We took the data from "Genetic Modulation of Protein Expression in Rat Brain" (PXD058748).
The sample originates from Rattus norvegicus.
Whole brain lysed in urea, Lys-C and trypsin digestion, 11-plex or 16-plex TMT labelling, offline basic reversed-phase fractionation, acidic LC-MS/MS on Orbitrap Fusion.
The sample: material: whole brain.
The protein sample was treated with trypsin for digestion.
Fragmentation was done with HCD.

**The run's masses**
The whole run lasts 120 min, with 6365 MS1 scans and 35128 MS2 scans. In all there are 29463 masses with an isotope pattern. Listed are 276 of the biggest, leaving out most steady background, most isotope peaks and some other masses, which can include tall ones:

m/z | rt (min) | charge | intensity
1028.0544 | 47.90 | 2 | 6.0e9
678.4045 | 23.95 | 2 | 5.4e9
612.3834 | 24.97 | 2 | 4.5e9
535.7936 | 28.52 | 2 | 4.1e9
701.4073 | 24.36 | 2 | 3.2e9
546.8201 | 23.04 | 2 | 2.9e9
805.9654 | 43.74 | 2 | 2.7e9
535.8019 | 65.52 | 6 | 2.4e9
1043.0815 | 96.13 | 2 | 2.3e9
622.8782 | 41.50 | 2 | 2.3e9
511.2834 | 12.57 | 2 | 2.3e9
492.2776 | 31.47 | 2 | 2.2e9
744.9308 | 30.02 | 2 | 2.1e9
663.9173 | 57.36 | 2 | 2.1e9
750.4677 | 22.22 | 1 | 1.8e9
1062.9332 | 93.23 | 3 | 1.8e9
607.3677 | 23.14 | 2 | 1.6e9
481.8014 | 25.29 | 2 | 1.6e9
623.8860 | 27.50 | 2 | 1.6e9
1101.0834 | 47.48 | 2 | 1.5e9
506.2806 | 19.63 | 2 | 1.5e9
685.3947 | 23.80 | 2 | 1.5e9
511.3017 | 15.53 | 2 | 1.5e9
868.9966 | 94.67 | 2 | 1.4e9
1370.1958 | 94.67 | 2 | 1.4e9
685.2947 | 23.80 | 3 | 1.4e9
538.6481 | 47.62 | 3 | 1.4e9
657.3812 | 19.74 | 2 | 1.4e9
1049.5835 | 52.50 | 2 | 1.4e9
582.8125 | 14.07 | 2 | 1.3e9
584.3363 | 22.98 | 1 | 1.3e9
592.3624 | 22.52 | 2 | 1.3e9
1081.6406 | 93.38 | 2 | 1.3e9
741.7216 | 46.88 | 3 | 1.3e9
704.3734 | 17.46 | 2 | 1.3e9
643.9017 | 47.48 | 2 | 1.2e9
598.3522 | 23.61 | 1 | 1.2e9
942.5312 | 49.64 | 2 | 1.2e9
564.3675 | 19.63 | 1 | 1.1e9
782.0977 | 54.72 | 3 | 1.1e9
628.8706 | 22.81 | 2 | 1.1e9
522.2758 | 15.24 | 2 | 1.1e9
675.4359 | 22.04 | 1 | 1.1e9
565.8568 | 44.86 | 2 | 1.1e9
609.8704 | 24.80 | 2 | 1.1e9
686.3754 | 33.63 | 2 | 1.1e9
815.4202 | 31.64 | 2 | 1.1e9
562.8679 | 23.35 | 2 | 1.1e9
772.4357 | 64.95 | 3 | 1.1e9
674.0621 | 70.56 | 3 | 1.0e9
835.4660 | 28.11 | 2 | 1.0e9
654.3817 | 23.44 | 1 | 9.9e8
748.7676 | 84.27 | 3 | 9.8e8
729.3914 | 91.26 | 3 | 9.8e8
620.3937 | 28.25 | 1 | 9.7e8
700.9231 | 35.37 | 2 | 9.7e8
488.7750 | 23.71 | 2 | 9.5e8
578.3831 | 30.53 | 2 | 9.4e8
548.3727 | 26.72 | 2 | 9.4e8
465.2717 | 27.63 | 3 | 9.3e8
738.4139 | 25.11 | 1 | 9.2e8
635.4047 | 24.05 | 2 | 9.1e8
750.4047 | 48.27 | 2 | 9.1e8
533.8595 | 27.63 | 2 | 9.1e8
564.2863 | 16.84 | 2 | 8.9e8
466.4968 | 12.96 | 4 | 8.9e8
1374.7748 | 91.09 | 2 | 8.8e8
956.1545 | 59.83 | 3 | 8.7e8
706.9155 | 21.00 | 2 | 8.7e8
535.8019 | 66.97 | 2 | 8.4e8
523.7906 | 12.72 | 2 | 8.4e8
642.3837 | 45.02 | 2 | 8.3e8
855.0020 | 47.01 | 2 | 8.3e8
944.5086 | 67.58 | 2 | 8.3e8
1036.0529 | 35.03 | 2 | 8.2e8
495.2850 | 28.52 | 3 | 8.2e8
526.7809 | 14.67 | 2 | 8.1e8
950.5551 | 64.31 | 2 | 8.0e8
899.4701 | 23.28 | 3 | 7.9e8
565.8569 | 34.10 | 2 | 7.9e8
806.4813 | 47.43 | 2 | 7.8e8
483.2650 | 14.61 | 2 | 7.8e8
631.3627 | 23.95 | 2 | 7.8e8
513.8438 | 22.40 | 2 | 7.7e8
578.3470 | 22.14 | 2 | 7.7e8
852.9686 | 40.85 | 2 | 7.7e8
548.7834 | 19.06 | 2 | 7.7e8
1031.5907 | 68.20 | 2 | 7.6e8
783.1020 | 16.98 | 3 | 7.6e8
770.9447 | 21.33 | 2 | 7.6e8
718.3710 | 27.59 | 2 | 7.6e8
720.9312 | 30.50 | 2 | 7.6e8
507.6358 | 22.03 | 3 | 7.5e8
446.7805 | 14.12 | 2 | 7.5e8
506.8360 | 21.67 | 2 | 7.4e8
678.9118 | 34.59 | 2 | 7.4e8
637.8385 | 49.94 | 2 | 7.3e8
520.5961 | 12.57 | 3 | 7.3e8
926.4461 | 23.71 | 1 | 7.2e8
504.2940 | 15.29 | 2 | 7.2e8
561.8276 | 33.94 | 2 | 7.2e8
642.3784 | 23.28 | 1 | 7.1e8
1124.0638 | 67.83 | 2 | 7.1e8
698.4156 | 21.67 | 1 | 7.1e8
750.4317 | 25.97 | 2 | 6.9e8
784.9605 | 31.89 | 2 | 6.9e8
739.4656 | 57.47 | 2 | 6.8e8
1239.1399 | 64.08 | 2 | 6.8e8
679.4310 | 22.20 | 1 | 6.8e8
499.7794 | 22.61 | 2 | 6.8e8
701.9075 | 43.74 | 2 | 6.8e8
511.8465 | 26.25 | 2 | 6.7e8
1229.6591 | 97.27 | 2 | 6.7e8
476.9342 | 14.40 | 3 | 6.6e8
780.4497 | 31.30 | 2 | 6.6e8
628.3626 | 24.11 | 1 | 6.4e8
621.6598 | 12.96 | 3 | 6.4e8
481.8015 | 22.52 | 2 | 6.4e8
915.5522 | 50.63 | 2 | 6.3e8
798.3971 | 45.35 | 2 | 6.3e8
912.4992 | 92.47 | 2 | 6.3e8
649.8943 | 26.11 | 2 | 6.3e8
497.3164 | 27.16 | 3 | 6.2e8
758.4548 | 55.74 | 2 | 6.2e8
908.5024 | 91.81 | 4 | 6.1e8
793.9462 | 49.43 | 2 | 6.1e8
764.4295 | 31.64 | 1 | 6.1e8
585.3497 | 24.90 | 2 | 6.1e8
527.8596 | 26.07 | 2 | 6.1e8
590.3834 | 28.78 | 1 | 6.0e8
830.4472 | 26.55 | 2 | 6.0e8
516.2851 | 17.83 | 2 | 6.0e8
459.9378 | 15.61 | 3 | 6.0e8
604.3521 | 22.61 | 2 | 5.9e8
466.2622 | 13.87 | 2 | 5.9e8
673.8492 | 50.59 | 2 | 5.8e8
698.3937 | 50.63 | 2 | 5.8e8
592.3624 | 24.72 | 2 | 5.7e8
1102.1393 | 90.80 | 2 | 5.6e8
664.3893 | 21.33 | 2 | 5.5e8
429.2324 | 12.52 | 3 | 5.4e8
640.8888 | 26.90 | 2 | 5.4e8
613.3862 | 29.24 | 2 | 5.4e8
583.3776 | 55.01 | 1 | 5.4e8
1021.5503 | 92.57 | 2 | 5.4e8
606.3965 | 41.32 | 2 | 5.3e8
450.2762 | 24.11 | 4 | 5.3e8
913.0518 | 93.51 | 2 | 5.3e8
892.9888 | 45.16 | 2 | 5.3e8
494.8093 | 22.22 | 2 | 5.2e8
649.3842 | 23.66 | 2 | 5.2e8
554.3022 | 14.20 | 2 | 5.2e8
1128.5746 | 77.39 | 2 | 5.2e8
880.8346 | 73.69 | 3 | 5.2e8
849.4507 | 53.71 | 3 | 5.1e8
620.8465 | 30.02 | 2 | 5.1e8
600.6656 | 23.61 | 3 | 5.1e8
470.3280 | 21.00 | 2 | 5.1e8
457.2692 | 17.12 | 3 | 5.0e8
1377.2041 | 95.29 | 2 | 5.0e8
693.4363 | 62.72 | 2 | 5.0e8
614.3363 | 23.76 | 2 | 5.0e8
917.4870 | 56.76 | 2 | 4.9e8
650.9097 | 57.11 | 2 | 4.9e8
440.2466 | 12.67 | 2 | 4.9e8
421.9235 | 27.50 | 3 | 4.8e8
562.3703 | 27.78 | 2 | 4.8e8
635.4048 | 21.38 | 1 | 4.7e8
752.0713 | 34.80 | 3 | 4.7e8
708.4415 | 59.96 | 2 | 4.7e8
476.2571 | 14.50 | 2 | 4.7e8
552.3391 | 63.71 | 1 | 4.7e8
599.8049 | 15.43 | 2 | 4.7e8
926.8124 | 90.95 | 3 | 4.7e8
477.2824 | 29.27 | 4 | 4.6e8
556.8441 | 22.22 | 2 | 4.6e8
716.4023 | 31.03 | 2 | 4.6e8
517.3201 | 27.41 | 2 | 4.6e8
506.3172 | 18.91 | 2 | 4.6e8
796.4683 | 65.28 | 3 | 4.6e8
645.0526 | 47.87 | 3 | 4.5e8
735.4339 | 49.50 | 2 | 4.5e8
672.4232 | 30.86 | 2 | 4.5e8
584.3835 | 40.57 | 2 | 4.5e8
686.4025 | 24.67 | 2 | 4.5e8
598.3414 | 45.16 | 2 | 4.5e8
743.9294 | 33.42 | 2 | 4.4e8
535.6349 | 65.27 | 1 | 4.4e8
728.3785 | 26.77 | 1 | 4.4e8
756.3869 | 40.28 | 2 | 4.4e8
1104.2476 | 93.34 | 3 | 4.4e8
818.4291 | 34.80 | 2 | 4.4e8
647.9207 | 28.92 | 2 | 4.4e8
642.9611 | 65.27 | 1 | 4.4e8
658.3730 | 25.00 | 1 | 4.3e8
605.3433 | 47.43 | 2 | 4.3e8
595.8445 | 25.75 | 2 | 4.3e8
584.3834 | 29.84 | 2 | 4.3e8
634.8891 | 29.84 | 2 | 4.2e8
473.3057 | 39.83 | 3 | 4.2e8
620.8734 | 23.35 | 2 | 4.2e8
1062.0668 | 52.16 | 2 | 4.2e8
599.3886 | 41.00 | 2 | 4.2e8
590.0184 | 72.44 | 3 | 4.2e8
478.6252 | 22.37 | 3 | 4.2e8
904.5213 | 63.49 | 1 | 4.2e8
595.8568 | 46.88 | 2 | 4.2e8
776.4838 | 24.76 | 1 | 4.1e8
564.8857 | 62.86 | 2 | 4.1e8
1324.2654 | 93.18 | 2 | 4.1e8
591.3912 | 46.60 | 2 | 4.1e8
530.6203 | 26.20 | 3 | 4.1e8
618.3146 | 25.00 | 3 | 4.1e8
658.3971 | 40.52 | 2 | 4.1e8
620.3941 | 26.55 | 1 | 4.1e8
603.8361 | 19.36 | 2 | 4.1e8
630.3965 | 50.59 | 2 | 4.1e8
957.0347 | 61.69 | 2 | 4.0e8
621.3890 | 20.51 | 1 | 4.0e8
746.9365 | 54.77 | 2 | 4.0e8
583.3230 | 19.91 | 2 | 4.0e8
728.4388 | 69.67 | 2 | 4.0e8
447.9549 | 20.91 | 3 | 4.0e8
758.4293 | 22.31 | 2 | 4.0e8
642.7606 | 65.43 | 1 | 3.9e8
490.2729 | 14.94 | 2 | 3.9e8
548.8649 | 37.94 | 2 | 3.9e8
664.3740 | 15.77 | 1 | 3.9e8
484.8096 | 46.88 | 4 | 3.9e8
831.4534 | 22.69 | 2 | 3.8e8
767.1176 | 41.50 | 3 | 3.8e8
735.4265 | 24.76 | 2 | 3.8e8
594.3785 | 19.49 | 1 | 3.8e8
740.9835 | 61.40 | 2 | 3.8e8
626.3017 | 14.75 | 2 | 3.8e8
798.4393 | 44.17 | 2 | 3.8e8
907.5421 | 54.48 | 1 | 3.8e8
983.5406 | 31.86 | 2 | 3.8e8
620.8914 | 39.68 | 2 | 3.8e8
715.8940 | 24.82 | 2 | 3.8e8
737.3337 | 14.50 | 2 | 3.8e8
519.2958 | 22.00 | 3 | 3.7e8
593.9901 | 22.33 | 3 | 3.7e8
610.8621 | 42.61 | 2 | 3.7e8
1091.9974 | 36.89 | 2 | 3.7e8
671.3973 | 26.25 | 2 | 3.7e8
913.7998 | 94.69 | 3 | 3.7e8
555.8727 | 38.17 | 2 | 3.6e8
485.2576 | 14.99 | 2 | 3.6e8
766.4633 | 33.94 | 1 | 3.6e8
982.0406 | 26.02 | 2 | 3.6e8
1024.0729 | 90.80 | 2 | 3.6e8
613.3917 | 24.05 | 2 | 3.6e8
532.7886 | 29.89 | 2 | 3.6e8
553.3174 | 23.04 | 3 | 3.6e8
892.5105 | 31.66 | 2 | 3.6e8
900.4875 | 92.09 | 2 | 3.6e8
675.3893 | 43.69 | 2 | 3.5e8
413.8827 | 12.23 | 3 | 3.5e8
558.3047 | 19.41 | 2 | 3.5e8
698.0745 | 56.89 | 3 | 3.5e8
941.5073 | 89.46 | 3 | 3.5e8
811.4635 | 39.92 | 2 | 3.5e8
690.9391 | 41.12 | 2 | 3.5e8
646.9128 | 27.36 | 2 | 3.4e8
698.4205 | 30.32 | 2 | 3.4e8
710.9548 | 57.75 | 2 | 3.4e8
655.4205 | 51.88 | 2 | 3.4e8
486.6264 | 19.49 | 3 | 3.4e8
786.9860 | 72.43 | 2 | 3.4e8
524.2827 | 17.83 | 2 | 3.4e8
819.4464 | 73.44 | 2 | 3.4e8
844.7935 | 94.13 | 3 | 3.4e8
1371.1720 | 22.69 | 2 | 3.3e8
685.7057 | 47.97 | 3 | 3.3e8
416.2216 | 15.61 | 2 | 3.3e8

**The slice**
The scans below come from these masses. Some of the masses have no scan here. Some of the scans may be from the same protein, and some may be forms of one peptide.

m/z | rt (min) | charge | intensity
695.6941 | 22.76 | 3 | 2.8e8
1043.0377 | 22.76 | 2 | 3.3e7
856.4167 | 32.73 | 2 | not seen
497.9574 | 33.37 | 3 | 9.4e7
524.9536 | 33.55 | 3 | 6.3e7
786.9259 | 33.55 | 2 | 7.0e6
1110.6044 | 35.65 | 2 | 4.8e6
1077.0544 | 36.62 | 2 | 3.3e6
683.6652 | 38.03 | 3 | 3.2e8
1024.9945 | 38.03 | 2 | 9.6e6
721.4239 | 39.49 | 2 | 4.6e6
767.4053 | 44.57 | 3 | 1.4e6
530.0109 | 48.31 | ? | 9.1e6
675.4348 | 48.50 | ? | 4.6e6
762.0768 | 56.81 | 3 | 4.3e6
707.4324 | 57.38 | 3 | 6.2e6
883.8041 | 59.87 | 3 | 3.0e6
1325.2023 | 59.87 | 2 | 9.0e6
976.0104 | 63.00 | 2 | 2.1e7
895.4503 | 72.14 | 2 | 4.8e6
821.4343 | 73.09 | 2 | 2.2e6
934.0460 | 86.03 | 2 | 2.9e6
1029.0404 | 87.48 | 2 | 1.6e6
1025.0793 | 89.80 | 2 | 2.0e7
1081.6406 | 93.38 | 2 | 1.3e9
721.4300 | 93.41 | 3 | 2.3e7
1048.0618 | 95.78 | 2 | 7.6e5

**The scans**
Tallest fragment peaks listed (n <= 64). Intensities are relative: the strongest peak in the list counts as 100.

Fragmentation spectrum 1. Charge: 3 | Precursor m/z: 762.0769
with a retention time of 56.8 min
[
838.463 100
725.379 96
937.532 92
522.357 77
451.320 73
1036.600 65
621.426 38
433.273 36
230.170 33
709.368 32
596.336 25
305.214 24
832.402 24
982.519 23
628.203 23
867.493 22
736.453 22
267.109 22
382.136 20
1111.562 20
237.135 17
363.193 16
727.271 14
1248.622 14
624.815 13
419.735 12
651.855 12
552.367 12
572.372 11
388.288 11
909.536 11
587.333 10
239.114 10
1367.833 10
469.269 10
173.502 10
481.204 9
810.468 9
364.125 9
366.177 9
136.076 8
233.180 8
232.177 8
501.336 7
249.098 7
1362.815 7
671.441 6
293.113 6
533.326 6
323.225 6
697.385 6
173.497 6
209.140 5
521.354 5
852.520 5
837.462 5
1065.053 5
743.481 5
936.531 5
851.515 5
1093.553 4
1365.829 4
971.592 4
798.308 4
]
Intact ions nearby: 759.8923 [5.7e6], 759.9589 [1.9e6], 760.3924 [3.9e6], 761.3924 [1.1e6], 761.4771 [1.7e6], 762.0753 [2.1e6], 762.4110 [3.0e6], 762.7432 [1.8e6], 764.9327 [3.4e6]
ID: [+304.2071]-QYELVVHEDMDVAK[+304.2071] - 99%
Assigned peaks:
mz,ion
136.08,Imm-Y
209.14,internal VH-CO
237.14,internal VH
239.11,internal HE-CO
249.10,internal HE-H2O
267.11,internal HE
293.11,internal YE
305.21,whole tag
364.13,internal HED-H2O
366.18,internal VHE
382.14,internal HED
433.27,b1
451.32,y1
481.20,internal VHED
522.36,y2
587.33,b7^2
596.34,b2
621.43,y3
624.82,y8^2
651.86,b8^2
697.39,a3
709.37,b9^2
725.38,b3
736.45,y4
810.47,a4
832.40,b11^2
838.46,b4
867.49,y5
909.54,a5
937.53,b5
982.52,y6
1036.60,b6
1093.55,y7-H2O
1111.56,y7
1248.62,y8

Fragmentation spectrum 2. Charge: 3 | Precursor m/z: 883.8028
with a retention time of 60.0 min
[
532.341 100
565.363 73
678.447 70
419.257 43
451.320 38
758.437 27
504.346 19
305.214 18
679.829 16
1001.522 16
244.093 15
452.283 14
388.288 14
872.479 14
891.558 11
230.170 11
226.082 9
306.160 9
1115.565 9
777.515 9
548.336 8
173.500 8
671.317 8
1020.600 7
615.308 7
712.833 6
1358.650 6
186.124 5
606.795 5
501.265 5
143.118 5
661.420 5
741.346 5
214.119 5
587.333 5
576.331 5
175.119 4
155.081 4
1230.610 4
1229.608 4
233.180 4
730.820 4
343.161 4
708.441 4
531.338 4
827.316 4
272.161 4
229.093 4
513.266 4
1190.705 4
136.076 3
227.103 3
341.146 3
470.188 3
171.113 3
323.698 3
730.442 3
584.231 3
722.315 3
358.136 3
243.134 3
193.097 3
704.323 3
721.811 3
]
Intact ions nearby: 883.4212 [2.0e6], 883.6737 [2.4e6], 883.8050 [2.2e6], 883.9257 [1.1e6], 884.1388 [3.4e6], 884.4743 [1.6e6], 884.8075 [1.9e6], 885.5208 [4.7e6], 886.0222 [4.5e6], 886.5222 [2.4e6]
ID: [+304.2071]-NLPENENNETGLENVINK[+304.2071] - 99%
Assigned peaks:
mz,ion
143.12,internal GL-CO
171.11,internal GL
186.12,internal NV-CO
214.12,internal NV
226.08,internal EN-H2O
227.10,internal PE
229.09,internal NN
243.13,internal LE
244.09,internal EN
272.16,internal TGL
305.21,whole tag
341.15,internal PEN
343.16,internal ENV
358.14,internal NEN
419.26,b1
451.32,y1
470.19,internal PENE
504.35,a2
532.34,b2
548.34,y2-NH3
565.36,y2
584.23,internal PENEN
661.42,y3-NH3
678.45,y3
730.44,a4
758.44,b4
777.52,y4
872.48,b5
891.56,y5
1001.52,b6
1020.60,y6
1115.57,b7
1190.71,y8
1229.61,b8
1230.61,b8+i
1358.65,b9

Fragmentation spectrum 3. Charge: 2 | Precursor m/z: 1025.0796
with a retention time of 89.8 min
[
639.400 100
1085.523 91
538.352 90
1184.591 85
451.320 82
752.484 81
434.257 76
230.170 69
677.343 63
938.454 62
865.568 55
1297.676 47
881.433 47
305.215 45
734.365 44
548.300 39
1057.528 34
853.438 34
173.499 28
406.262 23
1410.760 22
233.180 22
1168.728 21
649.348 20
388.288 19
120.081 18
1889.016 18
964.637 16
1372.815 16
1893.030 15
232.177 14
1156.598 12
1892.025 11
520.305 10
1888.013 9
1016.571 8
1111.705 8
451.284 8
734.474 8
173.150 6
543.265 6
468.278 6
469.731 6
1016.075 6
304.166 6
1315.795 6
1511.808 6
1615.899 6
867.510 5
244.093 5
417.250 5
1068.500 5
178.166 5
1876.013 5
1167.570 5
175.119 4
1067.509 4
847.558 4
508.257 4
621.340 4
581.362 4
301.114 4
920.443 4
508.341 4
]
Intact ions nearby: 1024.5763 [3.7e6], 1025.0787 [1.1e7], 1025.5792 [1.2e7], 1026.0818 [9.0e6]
ID: [+304.2071]-ENEGFGFVILTSK[+304.2071] - 99%
Assigned peaks:
mz,ion
120.08,Imm-F
244.09,internal NE
301.11,internal NEG
304.17,internal GFV
305.22,whole tag
406.26,a1
417.25,internal GFVI
434.26,b1
451.32,y1
520.31,a2
538.35,y2
548.30,b2
639.40,y3
649.35,a3
677.34,b3
734.37,b4
734.47,y4-H2O
752.48,y4
847.56,y5-H2O
853.44,a5
865.57,y5
881.43,b5
920.44,b6-H2O
938.45,b6
964.64,y6
1016.08,p-H2O^2
1016.57,p-NH3^2
1057.53,a7
1067.51,b7-H2O
1068.50,b7-NH3
1085.52,b7
1111.71,y7
1156.60,a8
1167.57,b8-NH3
1168.73,y8
1184.59,b8
1297.68,b9
1315.80,y9
1372.82,y10
1410.76,b10
1511.81,b11
1615.90,y12

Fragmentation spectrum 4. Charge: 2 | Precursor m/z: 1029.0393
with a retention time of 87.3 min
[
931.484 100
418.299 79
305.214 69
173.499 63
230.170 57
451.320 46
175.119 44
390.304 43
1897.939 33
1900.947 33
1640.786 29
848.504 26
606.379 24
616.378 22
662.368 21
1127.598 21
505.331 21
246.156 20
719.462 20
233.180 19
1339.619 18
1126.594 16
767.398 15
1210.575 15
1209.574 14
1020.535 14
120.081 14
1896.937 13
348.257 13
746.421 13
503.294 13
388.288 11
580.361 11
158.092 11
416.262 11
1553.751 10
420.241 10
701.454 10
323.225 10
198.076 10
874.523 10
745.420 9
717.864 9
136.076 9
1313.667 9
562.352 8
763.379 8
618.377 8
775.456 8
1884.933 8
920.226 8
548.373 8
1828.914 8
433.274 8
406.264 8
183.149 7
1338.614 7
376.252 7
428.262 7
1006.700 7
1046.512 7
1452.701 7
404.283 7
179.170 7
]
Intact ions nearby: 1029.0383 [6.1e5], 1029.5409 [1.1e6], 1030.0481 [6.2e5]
ID: [+304.2071]-LSTLEYDGEEISGLAR - 99%
Assigned peaks:
mz,ion
136.08,Imm-Y
158.09,y1-NH3
175.12,y1
246.16,y2
305.21,whole tag
390.30,a1
416.26,y4
418.30,b1
503.29,y5
505.33,b2
606.38,b3
616.38,y6
701.45,b4-H2O
719.46,b4
745.42,y7
848.50,b5
931.48,y9
1020.54,p-NH3^2
1046.51,y10
1126.59,b7
1127.60,b7+i
1209.57,y11
1210.58,y11+i
1338.61,y12

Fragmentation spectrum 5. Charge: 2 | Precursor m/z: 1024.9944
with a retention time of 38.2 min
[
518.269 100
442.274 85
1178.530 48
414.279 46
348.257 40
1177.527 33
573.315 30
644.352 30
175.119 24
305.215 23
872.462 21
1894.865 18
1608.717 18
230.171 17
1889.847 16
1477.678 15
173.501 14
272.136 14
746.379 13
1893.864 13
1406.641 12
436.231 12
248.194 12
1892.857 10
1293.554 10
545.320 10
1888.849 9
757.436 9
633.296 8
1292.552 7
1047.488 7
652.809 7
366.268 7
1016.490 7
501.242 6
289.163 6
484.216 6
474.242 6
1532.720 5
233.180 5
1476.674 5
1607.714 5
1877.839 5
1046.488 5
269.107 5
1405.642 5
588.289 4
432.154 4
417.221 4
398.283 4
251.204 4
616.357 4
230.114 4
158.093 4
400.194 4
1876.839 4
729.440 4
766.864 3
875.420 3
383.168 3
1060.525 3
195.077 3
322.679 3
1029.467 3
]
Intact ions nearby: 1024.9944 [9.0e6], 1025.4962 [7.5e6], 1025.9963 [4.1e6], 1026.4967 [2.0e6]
ID: [+304.2071]-HMALDMGNEIDTQNR - 99%
Assigned peaks:
mz,ion
158.09,y1-NH3
175.12,y1
230.11,internal TQ
272.14,y2-NH3
289.16,y2
305.22,whole tag
400.19,y3-NH3
414.28,a1
417.22,y3
432.15,internal MGNE
442.27,b1
501.24,y4-NH3
518.27,y4
545.32,a2
573.32,b2
616.36,a3
633.30,y5
644.35,b3
729.44,a4
746.38,y6
757.44,b4
872.46,b5
875.42,y7
1016.49,p-NH3^2
1029.47,y9-NH3
1046.49,y9
1060.53,b7
1177.53,y10
1178.53,y10+i
1292.55,y11
1293.55,y11+i
1405.64,y12
1476.67,y13
1607.71,y14

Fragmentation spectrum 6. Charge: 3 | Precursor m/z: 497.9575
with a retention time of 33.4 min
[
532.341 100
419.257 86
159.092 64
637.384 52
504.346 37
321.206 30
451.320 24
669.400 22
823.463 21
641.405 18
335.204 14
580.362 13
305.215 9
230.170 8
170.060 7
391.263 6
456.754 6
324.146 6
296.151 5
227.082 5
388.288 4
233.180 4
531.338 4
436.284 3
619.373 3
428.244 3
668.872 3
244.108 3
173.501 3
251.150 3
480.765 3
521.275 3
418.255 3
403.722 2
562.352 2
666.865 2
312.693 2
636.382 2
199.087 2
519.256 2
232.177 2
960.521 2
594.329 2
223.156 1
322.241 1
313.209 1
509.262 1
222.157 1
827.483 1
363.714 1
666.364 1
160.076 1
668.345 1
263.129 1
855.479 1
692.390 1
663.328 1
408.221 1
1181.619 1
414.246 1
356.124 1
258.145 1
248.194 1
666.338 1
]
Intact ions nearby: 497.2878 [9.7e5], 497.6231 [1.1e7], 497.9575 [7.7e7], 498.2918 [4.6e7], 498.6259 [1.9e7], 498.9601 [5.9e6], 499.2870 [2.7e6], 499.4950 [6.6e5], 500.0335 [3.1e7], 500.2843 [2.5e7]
ID: [+304.2071]-NLHWGEK[+304.2071] - 99%
Assigned peaks:
mz,ion
159.09,Imm-W
223.16,internal LH-CO
244.11,internal WG
251.15,internal LH
296.15,internal HW-CO
305.22,whole tag
324.15,internal HW
335.20,b3^2
391.26,a1
403.72,y4-NH3^2
419.26,b1
428.24,b4^2
451.32,y1
456.75,b5^2
480.77,y5^2
504.35,a2
521.28,b6^2
532.34,b2
562.35,y2-H2O
580.36,y2
619.37,y3-H2O
637.38,y3
641.41,a3
669.40,b3
823.46,y4
827.48,a4
855.48,b4
960.52,y5

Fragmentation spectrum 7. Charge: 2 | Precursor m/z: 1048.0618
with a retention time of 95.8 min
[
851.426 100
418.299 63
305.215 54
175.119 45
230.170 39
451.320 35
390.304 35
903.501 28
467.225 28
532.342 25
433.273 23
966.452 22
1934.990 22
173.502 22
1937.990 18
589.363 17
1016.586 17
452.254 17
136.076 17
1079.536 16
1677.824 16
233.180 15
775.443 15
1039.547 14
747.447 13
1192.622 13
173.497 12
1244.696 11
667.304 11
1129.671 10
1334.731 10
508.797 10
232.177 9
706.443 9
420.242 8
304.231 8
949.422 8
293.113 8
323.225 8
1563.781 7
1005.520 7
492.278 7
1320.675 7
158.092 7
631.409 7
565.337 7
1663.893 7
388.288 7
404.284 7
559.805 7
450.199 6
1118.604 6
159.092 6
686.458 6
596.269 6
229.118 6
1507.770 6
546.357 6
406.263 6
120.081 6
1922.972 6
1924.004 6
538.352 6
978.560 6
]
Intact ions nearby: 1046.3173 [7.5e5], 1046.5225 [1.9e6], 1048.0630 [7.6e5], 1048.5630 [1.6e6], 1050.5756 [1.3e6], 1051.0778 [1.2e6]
ID: [+304.2071]-LNGWQLIDLAAEYER - 99%
Assigned peaks:
mz,ion
136.08,Imm-Y
158.09,y1-NH3
159.09,Imm-W
175.12,y1
229.12,internal ID
293.11,internal EY
305.22,whole tag
390.30,a1
418.30,b1
450.20,y3-NH3
467.23,y3
532.34,b2
589.36,b3
596.27,y4
667.30,y5
747.45,a4
775.44,b4
851.43,y7
903.50,b5
949.42,y8-NH3
966.45,y8
1016.59,b6
1039.55,p-NH3^2
1079.54,y9
1129.67,b7
1192.62,y10
1244.70,b8
1320.68,y11
1563.78,y13
1677.82,y14

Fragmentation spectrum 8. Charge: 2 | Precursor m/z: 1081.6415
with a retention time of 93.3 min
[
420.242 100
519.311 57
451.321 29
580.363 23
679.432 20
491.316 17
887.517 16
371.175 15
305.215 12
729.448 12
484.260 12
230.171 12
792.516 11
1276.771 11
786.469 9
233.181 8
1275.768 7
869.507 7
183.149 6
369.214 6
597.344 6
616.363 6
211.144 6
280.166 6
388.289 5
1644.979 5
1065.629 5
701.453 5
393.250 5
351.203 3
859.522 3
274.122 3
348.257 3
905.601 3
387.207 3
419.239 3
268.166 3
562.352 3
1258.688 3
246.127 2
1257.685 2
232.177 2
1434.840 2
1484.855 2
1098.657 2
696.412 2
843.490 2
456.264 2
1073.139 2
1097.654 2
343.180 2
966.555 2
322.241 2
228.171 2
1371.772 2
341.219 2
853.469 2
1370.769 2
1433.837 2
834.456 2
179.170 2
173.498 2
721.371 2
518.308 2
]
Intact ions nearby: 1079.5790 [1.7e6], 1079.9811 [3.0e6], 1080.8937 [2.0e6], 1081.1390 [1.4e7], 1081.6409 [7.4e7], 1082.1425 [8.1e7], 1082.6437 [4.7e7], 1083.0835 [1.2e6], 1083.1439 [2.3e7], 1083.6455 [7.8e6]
ID: [+304.2071]-DVPLGTPLC[+57.0215]IIVEK[+304.2071] - 99%
Assigned peaks:
mz,ion
183.15,internal PL-CO
211.14,internal PL
246.13,internal LC[+57.0215]-CO
268.17,internal PLG
274.12,internal LC[+57.0215]
305.22,whole tag
369.21,internal PLGT
371.18,internal PLC[+57.0215]
387.21,internal LC[+57.0215]I
420.24,b1
451.32,y1
484.26,internal PLC[+57.0215]I
491.32,a2
519.31,b2
562.35,y2-H2O
580.36,y2
597.34,internal PLC[+57.0215]II
616.36,b3
679.43,y3
696.41,internal PLC[+57.0215]IIV
701.45,a4
729.45,b4
786.47,b5
792.52,y4
859.52,a6
869.51,b6-H2O
887.52,b6
905.60,y5
966.56,b7-H2O
1065.63,y6
1073.14,p-NH3^2
1097.65,b8
1098.66,b8+i
1257.69,b9
1258.69,b9+i
1275.77,y8
1370.77,b10
1371.77,b10+i
1433.84,y10
1434.84,y10+i

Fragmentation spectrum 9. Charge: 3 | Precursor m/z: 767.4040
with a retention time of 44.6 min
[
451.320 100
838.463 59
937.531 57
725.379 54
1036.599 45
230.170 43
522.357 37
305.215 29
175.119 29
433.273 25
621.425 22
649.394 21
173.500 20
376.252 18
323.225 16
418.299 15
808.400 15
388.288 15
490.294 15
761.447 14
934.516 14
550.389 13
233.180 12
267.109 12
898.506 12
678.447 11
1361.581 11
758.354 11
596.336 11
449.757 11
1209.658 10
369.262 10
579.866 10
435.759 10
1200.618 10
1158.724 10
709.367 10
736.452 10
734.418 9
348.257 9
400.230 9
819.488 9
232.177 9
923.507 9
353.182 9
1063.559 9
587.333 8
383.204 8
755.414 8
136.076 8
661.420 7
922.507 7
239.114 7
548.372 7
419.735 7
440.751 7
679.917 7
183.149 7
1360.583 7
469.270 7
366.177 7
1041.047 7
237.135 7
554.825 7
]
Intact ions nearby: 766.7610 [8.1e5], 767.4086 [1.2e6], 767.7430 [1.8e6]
Compared with scan 1, the neutral mass is about 15.98 Da heavier. Shared peaks include scan 1's b5, b6, b7^2, b9^2, y1, y2, y3 and y4.
ID: [+304.2071]-QYELVVHEDM[+15.9949]DVAK[+304.2071] - 90%
Assigned peaks:
mz,ion
136.08,Imm-Y
237.14,internal VH
239.11,internal HE-CO
267.11,internal HE
305.22,whole tag
366.18,internal VHE
433.27,b1
451.32,y1
522.36,y2
587.33,b7^2
596.34,b2
621.43,y3
709.37,b9^2
725.38,b3
736.45,y4
819.49,y5-CH4SO
838.46,b4
934.52,y6-CH4SO
937.53,b5
1036.60,b6
1063.56,y7-CH4SO
1200.62,y8-CH4SO

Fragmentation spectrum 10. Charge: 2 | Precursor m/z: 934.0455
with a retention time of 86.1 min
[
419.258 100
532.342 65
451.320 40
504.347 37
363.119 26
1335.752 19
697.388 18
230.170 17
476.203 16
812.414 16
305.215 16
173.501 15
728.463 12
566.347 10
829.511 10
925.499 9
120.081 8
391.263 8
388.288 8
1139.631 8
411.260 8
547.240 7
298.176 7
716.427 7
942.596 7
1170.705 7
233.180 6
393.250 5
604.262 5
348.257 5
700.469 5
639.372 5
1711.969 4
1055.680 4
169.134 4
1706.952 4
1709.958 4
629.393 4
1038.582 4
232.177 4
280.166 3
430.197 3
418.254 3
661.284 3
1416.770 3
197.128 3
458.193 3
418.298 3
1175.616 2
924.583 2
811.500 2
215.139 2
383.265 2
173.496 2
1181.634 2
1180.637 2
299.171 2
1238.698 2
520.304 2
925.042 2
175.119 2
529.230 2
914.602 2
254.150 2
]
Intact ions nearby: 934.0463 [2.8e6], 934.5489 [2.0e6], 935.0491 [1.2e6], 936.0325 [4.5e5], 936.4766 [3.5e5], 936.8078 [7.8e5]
ID: [+304.2071]-NIPVTLIDMDK[+304.2071] - 99%
Assigned peaks:
mz,ion
169.13,internal PV-CO
197.13,internal PV
215.14,internal TL
280.17,internal PVT-H2O
298.18,internal PVT
305.22,whole tag
391.26,a1
411.26,internal IPVT
419.26,b1
451.32,y1
504.35,a2
532.34,b2
566.35,y2
629.39,b3
639.37,internal PVTLID
697.39,y3
700.47,a4
728.46,b4
811.50,b5-H2O
812.41,y4
829.51,b5
914.60,a6
924.58,b6-H2O
925.04,p-H2O^2
925.50,y5
942.60,b6
1038.58,y6
1055.68,b7
1139.63,y7
1170.71,b8
1238.70,y8
1335.75,y9
1416.77,b10

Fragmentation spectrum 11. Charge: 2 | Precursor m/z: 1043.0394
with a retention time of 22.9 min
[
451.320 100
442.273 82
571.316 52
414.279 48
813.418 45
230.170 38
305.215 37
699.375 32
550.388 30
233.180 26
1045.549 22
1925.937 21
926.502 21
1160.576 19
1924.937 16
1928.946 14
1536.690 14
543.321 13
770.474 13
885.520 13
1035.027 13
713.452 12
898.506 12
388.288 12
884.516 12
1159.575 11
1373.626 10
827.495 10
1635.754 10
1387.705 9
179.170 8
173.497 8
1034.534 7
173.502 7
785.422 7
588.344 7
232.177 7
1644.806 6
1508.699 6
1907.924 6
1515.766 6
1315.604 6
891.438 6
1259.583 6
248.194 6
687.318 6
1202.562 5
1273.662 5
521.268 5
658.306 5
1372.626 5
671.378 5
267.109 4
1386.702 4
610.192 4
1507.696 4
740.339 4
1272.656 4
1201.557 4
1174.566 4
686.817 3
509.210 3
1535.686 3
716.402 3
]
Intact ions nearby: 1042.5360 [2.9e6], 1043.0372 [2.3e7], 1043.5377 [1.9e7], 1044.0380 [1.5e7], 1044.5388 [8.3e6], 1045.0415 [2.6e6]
ID: [+304.2071]-HEQNIDC[+57.0215]GGGYVK[+304.2071] - 99%
Assigned peaks:
mz,ion
305.22,whole tag
414.28,a1
442.27,b1
451.32,y1
521.27,b6^2
543.32,a2
550.39,y2
571.32,b2
658.31,b9^2
671.38,a3
686.82,b10^2
687.32,b10^2+i
699.38,b3
713.45,y3
770.47,y4
785.42,a4
813.42,b4
827.50,y5
884.52,y6
885.52,y6+i
898.51,a5
926.50,b5
1034.53,p-NH3^2
1035.03,p-NH3^2+i
1159.58,y8
1201.56,b7
1202.56,b7+i
1272.66,y9
1273.66,y9+i
1315.60,b9
1372.63,b10
1386.70,y10
1507.70,a11
1508.70,a11+i
1535.69,b11

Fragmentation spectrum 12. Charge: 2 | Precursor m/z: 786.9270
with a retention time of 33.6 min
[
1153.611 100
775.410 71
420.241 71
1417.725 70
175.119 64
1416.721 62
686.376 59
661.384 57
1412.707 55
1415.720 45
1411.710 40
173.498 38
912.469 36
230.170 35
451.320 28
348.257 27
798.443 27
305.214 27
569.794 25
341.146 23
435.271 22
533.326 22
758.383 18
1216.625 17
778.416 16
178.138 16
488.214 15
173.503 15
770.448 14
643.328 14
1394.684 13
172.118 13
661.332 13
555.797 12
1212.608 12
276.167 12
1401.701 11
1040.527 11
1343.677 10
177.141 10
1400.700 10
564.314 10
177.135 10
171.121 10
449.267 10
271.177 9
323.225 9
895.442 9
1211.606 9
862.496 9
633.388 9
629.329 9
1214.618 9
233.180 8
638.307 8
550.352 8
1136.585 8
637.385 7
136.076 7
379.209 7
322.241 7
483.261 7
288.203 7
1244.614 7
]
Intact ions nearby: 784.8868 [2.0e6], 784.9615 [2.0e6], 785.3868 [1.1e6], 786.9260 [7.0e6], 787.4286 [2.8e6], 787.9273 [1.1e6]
ID: [+304.2071]-DLQHPNEFIR - 99%
Assigned peaks:
mz,ion
175.12,y1
271.18,y2-NH3
288.20,y2
305.21,whole tag
341.15,internal PNE
379.21,internal LQH
420.24,b1
435.27,y3
488.21,internal PNEF
533.33,b2
564.31,y4
569.79,b7^2
633.39,a3
643.33,b8^2
661.33,y5-NH3
661.38,b3
758.38,y6-NH3
770.45,a4
775.41,y6
778.42,p-NH3^2
798.44,b4
895.44,y7-NH3
912.47,y7
1040.53,y8
1136.59,y9-NH3
1153.61,y9

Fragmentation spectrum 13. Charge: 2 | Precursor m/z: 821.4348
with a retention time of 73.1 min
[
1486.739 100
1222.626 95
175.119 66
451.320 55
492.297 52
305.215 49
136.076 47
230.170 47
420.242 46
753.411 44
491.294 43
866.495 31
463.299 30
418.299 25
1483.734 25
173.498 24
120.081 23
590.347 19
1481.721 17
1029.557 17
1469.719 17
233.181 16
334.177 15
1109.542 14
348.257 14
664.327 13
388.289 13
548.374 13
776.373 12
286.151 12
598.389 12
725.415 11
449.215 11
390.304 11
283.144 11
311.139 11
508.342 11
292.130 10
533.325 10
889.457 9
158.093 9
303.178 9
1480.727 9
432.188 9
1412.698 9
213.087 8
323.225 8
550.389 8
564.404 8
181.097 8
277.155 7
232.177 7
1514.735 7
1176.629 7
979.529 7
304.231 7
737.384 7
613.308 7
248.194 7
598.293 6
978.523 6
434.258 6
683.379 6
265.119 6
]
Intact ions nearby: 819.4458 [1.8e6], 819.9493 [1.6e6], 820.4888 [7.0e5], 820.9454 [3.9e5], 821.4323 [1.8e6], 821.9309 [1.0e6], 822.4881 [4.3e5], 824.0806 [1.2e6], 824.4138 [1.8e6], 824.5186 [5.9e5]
ID: [+304.2071]-DLGYIYFYQR - 99%
Assigned peaks:
mz,ion
120.08,Imm-F
136.08,Imm-Y
158.09,y1-NH3
175.12,y1
286.15,y2-NH3
303.18,y2
305.22,whole tag
334.18,internal LGY
420.24,b1
449.22,y3-NH3
533.33,b2
590.35,b3
613.31,y4
725.42,a4
753.41,b4
776.37,y5
866.50,b5
889.46,y6
1029.56,b6
1109.54,y8
1176.63,b7
1222.63,y9

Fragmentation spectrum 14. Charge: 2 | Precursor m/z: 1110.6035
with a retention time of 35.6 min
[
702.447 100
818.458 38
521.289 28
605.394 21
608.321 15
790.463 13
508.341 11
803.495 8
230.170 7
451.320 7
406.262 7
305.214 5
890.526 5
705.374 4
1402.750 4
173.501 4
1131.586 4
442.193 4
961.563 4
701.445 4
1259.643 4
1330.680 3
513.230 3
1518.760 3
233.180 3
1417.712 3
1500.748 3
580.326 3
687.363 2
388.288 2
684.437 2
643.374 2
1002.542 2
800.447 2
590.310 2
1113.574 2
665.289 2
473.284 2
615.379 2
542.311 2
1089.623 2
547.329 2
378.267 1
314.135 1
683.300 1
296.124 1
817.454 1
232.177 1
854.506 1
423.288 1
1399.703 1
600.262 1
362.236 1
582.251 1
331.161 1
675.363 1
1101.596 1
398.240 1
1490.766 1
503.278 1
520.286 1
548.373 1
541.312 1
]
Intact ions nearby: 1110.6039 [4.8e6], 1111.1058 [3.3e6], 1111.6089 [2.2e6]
ID: [+304.2071]-TDSPLPSEQASTPPGK[+304.2071] - 99%
Assigned peaks:
mz,ion
296.12,internal PSE-H2O
305.21,whole tag
314.14,internal PSE
378.27,a1
406.26,b1
442.19,internal PSEQ
451.32,y1
503.28,b2-H2O
508.34,y2
513.23,internal PSEQA
521.29,b2
580.33,a3
590.31,b3-H2O
600.26,internal PSEQAS
605.39,y3
608.32,b3
684.44,y4-H2O
687.36,b4-H2O
702.45,y4
705.37,b4
790.46,a5
800.45,b5-H2O
803.50,y5
818.46,b5
890.53,y6
961.56,y7
1002.54,b7
1089.62,y8
1101.60,p-H2O^2
1113.57,b8-H2O
1131.59,b8
1259.64,b9
1330.68,b10
1399.70,b11-H2O
1402.75,y11
1417.71,b11
1490.77,a12
1500.75,b12-H2O
1518.76,b12

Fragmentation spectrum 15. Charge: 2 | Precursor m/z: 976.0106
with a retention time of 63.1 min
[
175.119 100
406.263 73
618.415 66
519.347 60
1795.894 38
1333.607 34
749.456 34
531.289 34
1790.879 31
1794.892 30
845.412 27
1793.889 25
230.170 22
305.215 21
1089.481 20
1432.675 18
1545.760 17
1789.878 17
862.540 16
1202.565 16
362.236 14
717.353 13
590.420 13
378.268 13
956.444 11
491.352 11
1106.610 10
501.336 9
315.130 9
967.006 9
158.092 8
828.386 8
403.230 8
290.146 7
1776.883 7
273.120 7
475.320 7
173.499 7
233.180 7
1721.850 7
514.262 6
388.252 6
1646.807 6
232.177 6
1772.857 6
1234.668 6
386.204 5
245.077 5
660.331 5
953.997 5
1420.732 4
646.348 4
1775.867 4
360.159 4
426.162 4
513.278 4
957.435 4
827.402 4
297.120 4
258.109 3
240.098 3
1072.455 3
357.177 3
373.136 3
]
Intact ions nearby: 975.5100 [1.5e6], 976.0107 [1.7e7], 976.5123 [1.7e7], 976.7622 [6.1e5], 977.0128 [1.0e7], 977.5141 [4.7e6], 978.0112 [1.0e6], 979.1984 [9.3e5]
ID: [+304.2071]-TLVMLDEQGEQLDR - 99%
Assigned peaks:
mz,ion
158.09,y1-NH3
175.12,y1
240.10,internal EQ-H2O
245.08,internal DE
258.11,internal EQ
273.12,y2-NH3
290.15,y2
297.12,internal EQG-H2O
305.22,whole tag
315.13,internal EQG
357.18,internal QLD
360.16,internal MLD
373.14,internal DEQ
378.27,a1
386.20,y3-NH3
403.23,y3
406.26,b1
491.35,a2
501.34,b2-H2O
513.28,y4-H2O
514.26,y4-NH3
519.35,b2
531.29,y4
590.42,a3
618.42,b3
660.33,y5
717.35,y6
749.46,b4
827.40,y7-H2O
828.39,y7-NH3
845.41,y7
862.54,b5
956.44,y8-H2O
957.44,y8-NH3
967.01,p-H2O^2
1072.46,y9-NH3
1089.48,y9
1106.61,b7
1202.57,y10
1234.67,b8
1333.61,y11
1420.73,b10
1432.68,y12
1545.76,y13

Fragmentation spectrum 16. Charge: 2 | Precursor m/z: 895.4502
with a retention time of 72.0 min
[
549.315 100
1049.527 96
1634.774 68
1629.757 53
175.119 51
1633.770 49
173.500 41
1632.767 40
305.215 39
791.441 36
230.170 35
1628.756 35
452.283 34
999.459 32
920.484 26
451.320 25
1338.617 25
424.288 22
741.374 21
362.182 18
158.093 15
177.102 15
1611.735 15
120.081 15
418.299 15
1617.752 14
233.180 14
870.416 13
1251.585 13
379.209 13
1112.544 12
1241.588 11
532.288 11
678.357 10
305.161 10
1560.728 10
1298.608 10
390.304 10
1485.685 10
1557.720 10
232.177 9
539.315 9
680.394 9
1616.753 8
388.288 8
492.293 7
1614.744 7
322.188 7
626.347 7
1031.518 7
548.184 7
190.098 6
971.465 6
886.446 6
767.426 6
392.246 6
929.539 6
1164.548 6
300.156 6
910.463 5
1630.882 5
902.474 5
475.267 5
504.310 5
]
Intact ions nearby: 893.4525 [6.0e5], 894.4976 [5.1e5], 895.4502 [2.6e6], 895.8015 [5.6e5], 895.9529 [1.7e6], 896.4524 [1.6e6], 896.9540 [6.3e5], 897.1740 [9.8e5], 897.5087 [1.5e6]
ID: [+304.2071]-FSSDEELEGLGFR - 99%
Assigned peaks:
mz,ion
120.08,Imm-F
158.09,y1-NH3
175.12,y1
300.16,internal LEG
305.16,y2-NH3
305.22,whole tag
322.19,y2
362.18,y3-NH3
379.21,y3
424.29,a1
452.28,b1
475.27,y4-NH3
492.29,y4
532.29,y5-NH3
539.32,b2
549.32,y5
626.35,b3
678.36,y6
741.37,b4
791.44,y7
870.42,b5
886.45,p-H2O^2
902.47,y8-H2O
920.48,y8
971.47,a6
999.46,b6
1031.52,y9-H2O
1049.53,y9
1112.54,b7
1164.55,y10
1241.59,b8
1251.59,y11
1298.61,b9
1338.62,y12

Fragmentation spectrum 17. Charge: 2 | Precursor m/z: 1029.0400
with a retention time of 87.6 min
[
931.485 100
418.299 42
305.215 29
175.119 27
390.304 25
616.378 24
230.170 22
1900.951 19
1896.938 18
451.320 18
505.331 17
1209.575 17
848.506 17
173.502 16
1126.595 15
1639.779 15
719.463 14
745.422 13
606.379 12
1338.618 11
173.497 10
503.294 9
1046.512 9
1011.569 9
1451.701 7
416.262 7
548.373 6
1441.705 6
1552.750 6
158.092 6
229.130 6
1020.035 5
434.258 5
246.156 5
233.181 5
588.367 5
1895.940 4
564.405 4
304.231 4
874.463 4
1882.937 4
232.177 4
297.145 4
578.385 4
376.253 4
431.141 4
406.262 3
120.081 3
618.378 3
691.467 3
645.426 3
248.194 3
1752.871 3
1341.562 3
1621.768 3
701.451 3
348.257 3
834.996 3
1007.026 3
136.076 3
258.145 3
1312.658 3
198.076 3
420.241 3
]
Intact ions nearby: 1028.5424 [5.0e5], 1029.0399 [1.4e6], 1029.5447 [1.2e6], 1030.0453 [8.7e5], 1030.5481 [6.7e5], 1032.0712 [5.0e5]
The same precursor as scan 4 and at about the same time. The peaks in common include scan 4's y4, y5, y6, y7, y9, y10, y11 and y12.
ID: [+304.2071]-LSTLEYDGEEISGLAR - 99%
Assigned peaks:
mz,ion
136.08,Imm-Y
158.09,y1-NH3
175.12,y1
229.13,y2-NH3
246.16,y2
258.15,internal ISG
305.22,whole tag
390.30,a1
416.26,y4
418.30,b1
431.14,internal DGEE
503.29,y5
505.33,b2
578.39,a3
588.37,b3-H2O
606.38,b3
616.38,y6
691.47,a4
701.45,b4-H2O
719.46,b4
745.42,y7
848.51,b5
874.46,y8
931.49,y9
1011.57,b6
1020.04,p-H2O^2
1046.51,y10
1126.60,b7
1209.58,y11
1312.66,b9
1338.62,y12
1441.71,b10
1451.70,y13
1552.75,y14
1621.77,y15-H2O
1639.78,y15

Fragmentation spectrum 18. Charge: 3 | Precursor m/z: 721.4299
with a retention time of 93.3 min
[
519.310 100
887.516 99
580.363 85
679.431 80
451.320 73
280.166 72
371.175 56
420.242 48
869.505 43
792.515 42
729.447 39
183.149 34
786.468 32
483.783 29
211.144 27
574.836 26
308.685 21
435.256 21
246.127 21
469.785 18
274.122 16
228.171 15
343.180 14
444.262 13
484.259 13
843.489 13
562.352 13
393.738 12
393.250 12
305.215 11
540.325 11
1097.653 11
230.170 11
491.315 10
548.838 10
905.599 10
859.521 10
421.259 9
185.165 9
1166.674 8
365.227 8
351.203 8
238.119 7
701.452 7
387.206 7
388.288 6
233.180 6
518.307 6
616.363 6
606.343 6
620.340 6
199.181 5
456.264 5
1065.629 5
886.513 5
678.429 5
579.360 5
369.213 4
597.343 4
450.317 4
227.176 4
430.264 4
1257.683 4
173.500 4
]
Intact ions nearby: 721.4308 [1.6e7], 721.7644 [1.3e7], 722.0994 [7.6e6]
Same neutral mass as scan 8, at another charge and at about the same time. Shared peaks include that scan's b8, b9, y1, y2, y3, y4, y5 and y6.
ID: [+304.2071]-DVPLGTPLC[+57.0215]IIVEK[+304.2071] - 99%
Assigned peaks:
mz,ion
183.15,internal PL-CO
199.18,internal II-CO
211.14,internal PL
227.18,internal II
246.13,internal LC[+57.0215]-CO
274.12,internal LC[+57.0215]
305.22,whole tag
369.21,internal PLGT
371.18,internal PLC[+57.0215]
387.21,internal LC[+57.0215]I
420.24,b1
451.32,y1
484.26,internal PLC[+57.0215]I
491.32,a2
519.31,b2
562.35,y2-H2O
580.36,y2
597.34,internal PLC[+57.0215]II
616.36,b3
679.43,y3
701.45,a4
729.45,b4
786.47,b5
792.52,y4
859.52,a6
869.51,b6-H2O
887.52,b6
905.60,y5
1065.63,y6
1097.65,b8
1257.68,b9

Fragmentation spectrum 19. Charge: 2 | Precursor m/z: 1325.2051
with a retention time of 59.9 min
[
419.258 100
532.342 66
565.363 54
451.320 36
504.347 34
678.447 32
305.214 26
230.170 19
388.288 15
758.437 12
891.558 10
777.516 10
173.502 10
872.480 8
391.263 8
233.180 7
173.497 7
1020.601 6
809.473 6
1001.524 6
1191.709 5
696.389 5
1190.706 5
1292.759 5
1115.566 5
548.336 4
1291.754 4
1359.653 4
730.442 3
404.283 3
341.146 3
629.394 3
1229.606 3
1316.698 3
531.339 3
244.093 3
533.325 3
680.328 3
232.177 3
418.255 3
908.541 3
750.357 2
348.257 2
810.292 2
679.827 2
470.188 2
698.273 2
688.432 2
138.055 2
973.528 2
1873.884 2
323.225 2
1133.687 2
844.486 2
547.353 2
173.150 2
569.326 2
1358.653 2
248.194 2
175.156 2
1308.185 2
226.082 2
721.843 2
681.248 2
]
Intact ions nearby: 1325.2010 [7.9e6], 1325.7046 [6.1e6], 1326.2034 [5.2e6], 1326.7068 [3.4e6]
The same neutral mass as scan 2, in a different charge state and at about the same time. Shared peaks include scan 2's b9, y1, y2, y3, y4, y5, y6 and y8.
ID: [+304.2071]-NLPENENNETGLENVINK[+304.2071] - 99%
Assigned peaks:
mz,ion
226.08,internal EN-H2O
244.09,internal EN
305.21,whole tag
341.15,internal PEN
391.26,a1
419.26,b1
451.32,y1
470.19,internal PENE
504.35,a2
532.34,b2
547.35,y2-H2O
548.34,y2-NH3
565.36,y2
629.39,b3
678.45,y3
698.27,internal PENENN
730.44,a4
758.44,b4
777.52,y4
844.49,a5
872.48,b5
891.56,y5
973.53,a6
1001.52,b6
1020.60,y6
1115.57,b7
1133.69,y7
1190.71,y8
1191.71,y8+i
1229.61,b8
1291.75,y9
1292.76,y9+i
1316.70,p-NH3^2
1358.65,b9

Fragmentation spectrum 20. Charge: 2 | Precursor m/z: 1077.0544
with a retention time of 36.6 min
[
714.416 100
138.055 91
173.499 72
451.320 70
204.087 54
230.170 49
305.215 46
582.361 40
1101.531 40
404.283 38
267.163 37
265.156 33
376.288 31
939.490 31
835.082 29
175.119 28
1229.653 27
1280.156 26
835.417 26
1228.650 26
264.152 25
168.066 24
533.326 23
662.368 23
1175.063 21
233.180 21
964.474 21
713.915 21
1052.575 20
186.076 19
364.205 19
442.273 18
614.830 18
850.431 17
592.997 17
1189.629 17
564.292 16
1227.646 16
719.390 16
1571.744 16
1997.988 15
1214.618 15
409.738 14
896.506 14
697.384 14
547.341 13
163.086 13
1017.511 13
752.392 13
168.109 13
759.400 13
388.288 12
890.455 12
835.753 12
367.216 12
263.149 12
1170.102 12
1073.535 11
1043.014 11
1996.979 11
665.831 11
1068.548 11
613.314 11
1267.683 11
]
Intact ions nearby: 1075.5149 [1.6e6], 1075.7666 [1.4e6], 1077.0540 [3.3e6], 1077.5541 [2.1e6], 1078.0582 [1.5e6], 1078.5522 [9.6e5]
ID: [+304.2071]-VEEGMNHINQDMK[+304.2071] - 99%
Assigned peaks:
mz,ion
305.22,whole tag
376.29,a1
404.28,b1
451.32,y1
533.33,b2
582.36,y2
662.37,b3
697.38,y3
719.39,b4
850.43,b5
939.49,y5
964.47,b6
1052.58,y6
1068.55,p-NH3^2
1073.54,a7
1101.53,b7
1189.63,y7
1214.62,b8
1571.74,b11

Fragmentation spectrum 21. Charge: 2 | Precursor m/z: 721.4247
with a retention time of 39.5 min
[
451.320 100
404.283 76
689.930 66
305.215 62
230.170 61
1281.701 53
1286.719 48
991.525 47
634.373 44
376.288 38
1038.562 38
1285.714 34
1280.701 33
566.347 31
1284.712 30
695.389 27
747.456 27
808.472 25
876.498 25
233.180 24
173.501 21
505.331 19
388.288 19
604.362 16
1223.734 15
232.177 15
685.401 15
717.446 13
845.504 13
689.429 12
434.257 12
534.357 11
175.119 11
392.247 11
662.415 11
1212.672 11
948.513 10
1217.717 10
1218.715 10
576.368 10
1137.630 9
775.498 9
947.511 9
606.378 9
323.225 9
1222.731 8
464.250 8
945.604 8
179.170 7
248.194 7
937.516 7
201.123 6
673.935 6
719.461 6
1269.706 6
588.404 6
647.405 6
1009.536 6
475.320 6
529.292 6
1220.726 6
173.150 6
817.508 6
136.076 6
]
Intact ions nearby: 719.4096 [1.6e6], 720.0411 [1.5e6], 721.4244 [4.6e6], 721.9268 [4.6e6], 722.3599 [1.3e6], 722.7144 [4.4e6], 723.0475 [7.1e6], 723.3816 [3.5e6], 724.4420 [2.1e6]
ID: [+304.2071]-VTELEDK[+304.2071] - 99%
Assigned peaks:
mz,ion
305.22,whole tag
376.29,a1
404.28,b1
451.32,y1
505.33,b2
566.35,y2
606.38,a3
634.37,b3
695.39,y3
719.46,a4
747.46,b4
808.47,y4
876.50,b5
937.52,y5
991.53,b6
1038.56,y6

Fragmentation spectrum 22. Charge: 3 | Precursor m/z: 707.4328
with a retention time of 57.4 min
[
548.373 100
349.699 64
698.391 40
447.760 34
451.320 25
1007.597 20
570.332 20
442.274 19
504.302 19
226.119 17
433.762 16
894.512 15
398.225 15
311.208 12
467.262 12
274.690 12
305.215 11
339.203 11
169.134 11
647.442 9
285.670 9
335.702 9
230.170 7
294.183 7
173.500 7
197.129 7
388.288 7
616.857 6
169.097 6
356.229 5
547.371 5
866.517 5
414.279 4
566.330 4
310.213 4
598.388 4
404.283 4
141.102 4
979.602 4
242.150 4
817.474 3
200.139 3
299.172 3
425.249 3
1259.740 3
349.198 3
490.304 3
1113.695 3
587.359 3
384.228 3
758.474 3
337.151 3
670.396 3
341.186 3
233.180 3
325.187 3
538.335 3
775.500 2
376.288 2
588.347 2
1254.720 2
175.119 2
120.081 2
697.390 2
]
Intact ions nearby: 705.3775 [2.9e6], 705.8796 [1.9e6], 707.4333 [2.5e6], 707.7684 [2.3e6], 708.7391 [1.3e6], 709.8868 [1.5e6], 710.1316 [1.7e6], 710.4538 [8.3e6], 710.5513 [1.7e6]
ID: [+304.2071]-HQQPVLPAGLQVPK[+304.2071] - 99%
Assigned peaks:
mz,ion
141.10,internal PA-CO
169.10,internal PA
169.13,internal PV-CO
197.13,internal PV
226.12,internal QP
242.15,internal LQ
274.69,y2^2
285.67,b2^2
299.17,internal GLQ
305.22,whole tag
310.21,internal PVL
325.19,internal QPV
339.20,internal LPAG
341.19,b3-NH3^2
349.70,b3^2
398.23,b4^2
414.28,a1
442.27,b1
447.76,b5^2
451.32,y1
467.26,internal PAGLQ
504.30,b6^2
548.37,y2
566.33,internal PAGLQV
570.33,b2
588.35,b8^2
616.86,b9^2
647.44,y3
670.40,a3
698.39,b3
758.47,y4-NH3
775.50,y4
866.52,a5
894.51,b5
979.60,a6
1007.60,b6
1113.70,y8

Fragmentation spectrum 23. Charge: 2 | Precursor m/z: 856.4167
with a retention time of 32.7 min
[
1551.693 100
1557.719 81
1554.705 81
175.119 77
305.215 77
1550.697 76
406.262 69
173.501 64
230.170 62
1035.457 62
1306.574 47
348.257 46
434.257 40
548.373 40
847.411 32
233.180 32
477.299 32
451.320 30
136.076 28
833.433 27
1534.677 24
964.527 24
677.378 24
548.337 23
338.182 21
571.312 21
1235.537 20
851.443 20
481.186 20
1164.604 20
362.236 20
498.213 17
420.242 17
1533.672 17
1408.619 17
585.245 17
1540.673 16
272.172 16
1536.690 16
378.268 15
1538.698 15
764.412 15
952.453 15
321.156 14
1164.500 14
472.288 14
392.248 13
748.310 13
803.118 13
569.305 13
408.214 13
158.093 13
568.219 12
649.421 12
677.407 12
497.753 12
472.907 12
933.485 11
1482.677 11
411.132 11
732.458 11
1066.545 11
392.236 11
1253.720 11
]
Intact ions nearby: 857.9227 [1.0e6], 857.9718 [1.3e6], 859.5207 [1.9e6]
ID: [+304.2071]-TAAESSLYSC[+57.0215]YR - 99%
Assigned peaks:
mz,ion
136.08,Imm-Y
158.09,y1-NH3
175.12,y1
305.22,whole tag
321.16,y2-NH3
338.18,y2
378.27,a1
406.26,b1
411.13,internal YSC[+57.0215]
477.30,b2
481.19,y3-NH3
498.21,y3
548.34,b3
568.22,y4-NH3
585.25,y4
677.38,b4
748.31,y5
764.41,b5
833.43,b6-H2O
847.41,p-H2O^2
851.44,b6
964.53,b7
1035.46,y8
1164.50,y9
1235.54,y10
1306.57,y11

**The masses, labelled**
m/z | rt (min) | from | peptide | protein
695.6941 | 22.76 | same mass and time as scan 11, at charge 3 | [+304.2071]-HEQNIDC[+57.0215]GGGYVK[+304.2071] | Calr
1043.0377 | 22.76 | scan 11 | [+304.2071]-HEQNIDC[+57.0215]GGGYVK[+304.2071] | Calr
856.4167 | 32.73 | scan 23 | [+304.2071]-TAAESSLYSC[+57.0215]YR | Gdap2
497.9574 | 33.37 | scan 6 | [+304.2071]-NLHWGEK[+304.2071] | Slc25a46
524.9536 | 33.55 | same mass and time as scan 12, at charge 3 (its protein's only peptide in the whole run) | [+304.2071]-DLQHPNEFIR | Copb1 (rests on one peptide)
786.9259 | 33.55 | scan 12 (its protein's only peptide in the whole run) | [+304.2071]-DLQHPNEFIR | Copb1 (rests on one peptide)
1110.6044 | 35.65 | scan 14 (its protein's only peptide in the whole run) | [+304.2071]-TDSPLPSEQASTPPGK[+304.2071] | Tmem115 (rests on one peptide)
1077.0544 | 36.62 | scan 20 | [+304.2071]-VEEGMNHINQDMK[+304.2071] | a variant or close relative of Snap25
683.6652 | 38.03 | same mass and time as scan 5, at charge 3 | [+304.2071]-HMALDMGNEIDTQNR | Snap25
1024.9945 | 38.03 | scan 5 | [+304.2071]-HMALDMGNEIDTQNR | Snap25
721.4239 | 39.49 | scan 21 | [+304.2071]-VTELEDK[+304.2071] | Exosc10
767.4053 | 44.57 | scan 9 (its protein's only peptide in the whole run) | [+304.2071]-QYELVVHEDM[+15.9949]DVAK[+304.2071] | Por (rests on one peptide)
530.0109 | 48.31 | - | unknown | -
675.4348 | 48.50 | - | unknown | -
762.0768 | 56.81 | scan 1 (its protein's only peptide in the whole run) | [+304.2071]-QYELVVHEDMDVAK[+304.2071] | Por (rests on one peptide)
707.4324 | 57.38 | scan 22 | [+304.2071]-HQQPVLPAGLQVPK[+304.2071] | Exosc10
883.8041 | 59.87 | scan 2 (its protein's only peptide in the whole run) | [+304.2071]-NLPENENNETGLENVINK[+304.2071] | Ubr1 (rests on one peptide)
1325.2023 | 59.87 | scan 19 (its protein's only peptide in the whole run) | [+304.2071]-NLPENENNETGLENVINK[+304.2071] | Ubr1 (rests on one peptide)
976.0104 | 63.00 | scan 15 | [+304.2071]-TLVMLDEQGEQLDR | a variant or close relative of Snap25
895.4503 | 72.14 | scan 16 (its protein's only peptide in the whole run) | [+304.2071]-FSSDEELEGLGFR | Neto2 (rests on one peptide)
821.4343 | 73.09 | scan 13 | [+304.2071]-DLGYIYFYQR | Usp5
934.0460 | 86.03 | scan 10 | [+304.2071]-NIPVTLIDMDK[+304.2071] | Gdap2
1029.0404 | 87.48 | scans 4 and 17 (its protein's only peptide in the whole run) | [+304.2071]-LSTLEYDGEEISGLAR | Sema6d (rests on one peptide)
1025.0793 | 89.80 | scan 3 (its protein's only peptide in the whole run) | [+304.2071]-ENEGFGFVILTSK[+304.2071] | Magi3 (rests on one peptide)
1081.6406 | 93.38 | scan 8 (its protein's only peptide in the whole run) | [+304.2071]-DVPLGTPLC[+57.0215]IIVEK[+304.2071] | Dlat (rests on one peptide)
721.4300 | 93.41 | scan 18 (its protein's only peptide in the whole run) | [+304.2071]-DVPLGTPLC[+57.0215]IIVEK[+304.2071] | Dlat (rests on one peptide)
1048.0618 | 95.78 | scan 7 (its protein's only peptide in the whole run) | [+304.2071]-LNGWQLIDLAAEYER | Mtmr6 (rests on one peptide)

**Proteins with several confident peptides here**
- Scans 5, 15 and 20: 3 peptides of Synaptosomal-associated protein 25 (Snap25, P60881) or of its close relatives.
- Scans 10 and 23: 2 peptides of Ganglioside-induced differentiation-associated-protein 2 (Gdap2, Q66H63). These scans cover residues 139-150 and 359-369 of its 497 residues.
- Scans 21 and 22: 2 peptides of Exosome complex component 10 (Exosc10, D4A1X2). These scans cover residues 103-109 and 137-150 of its 885 residues.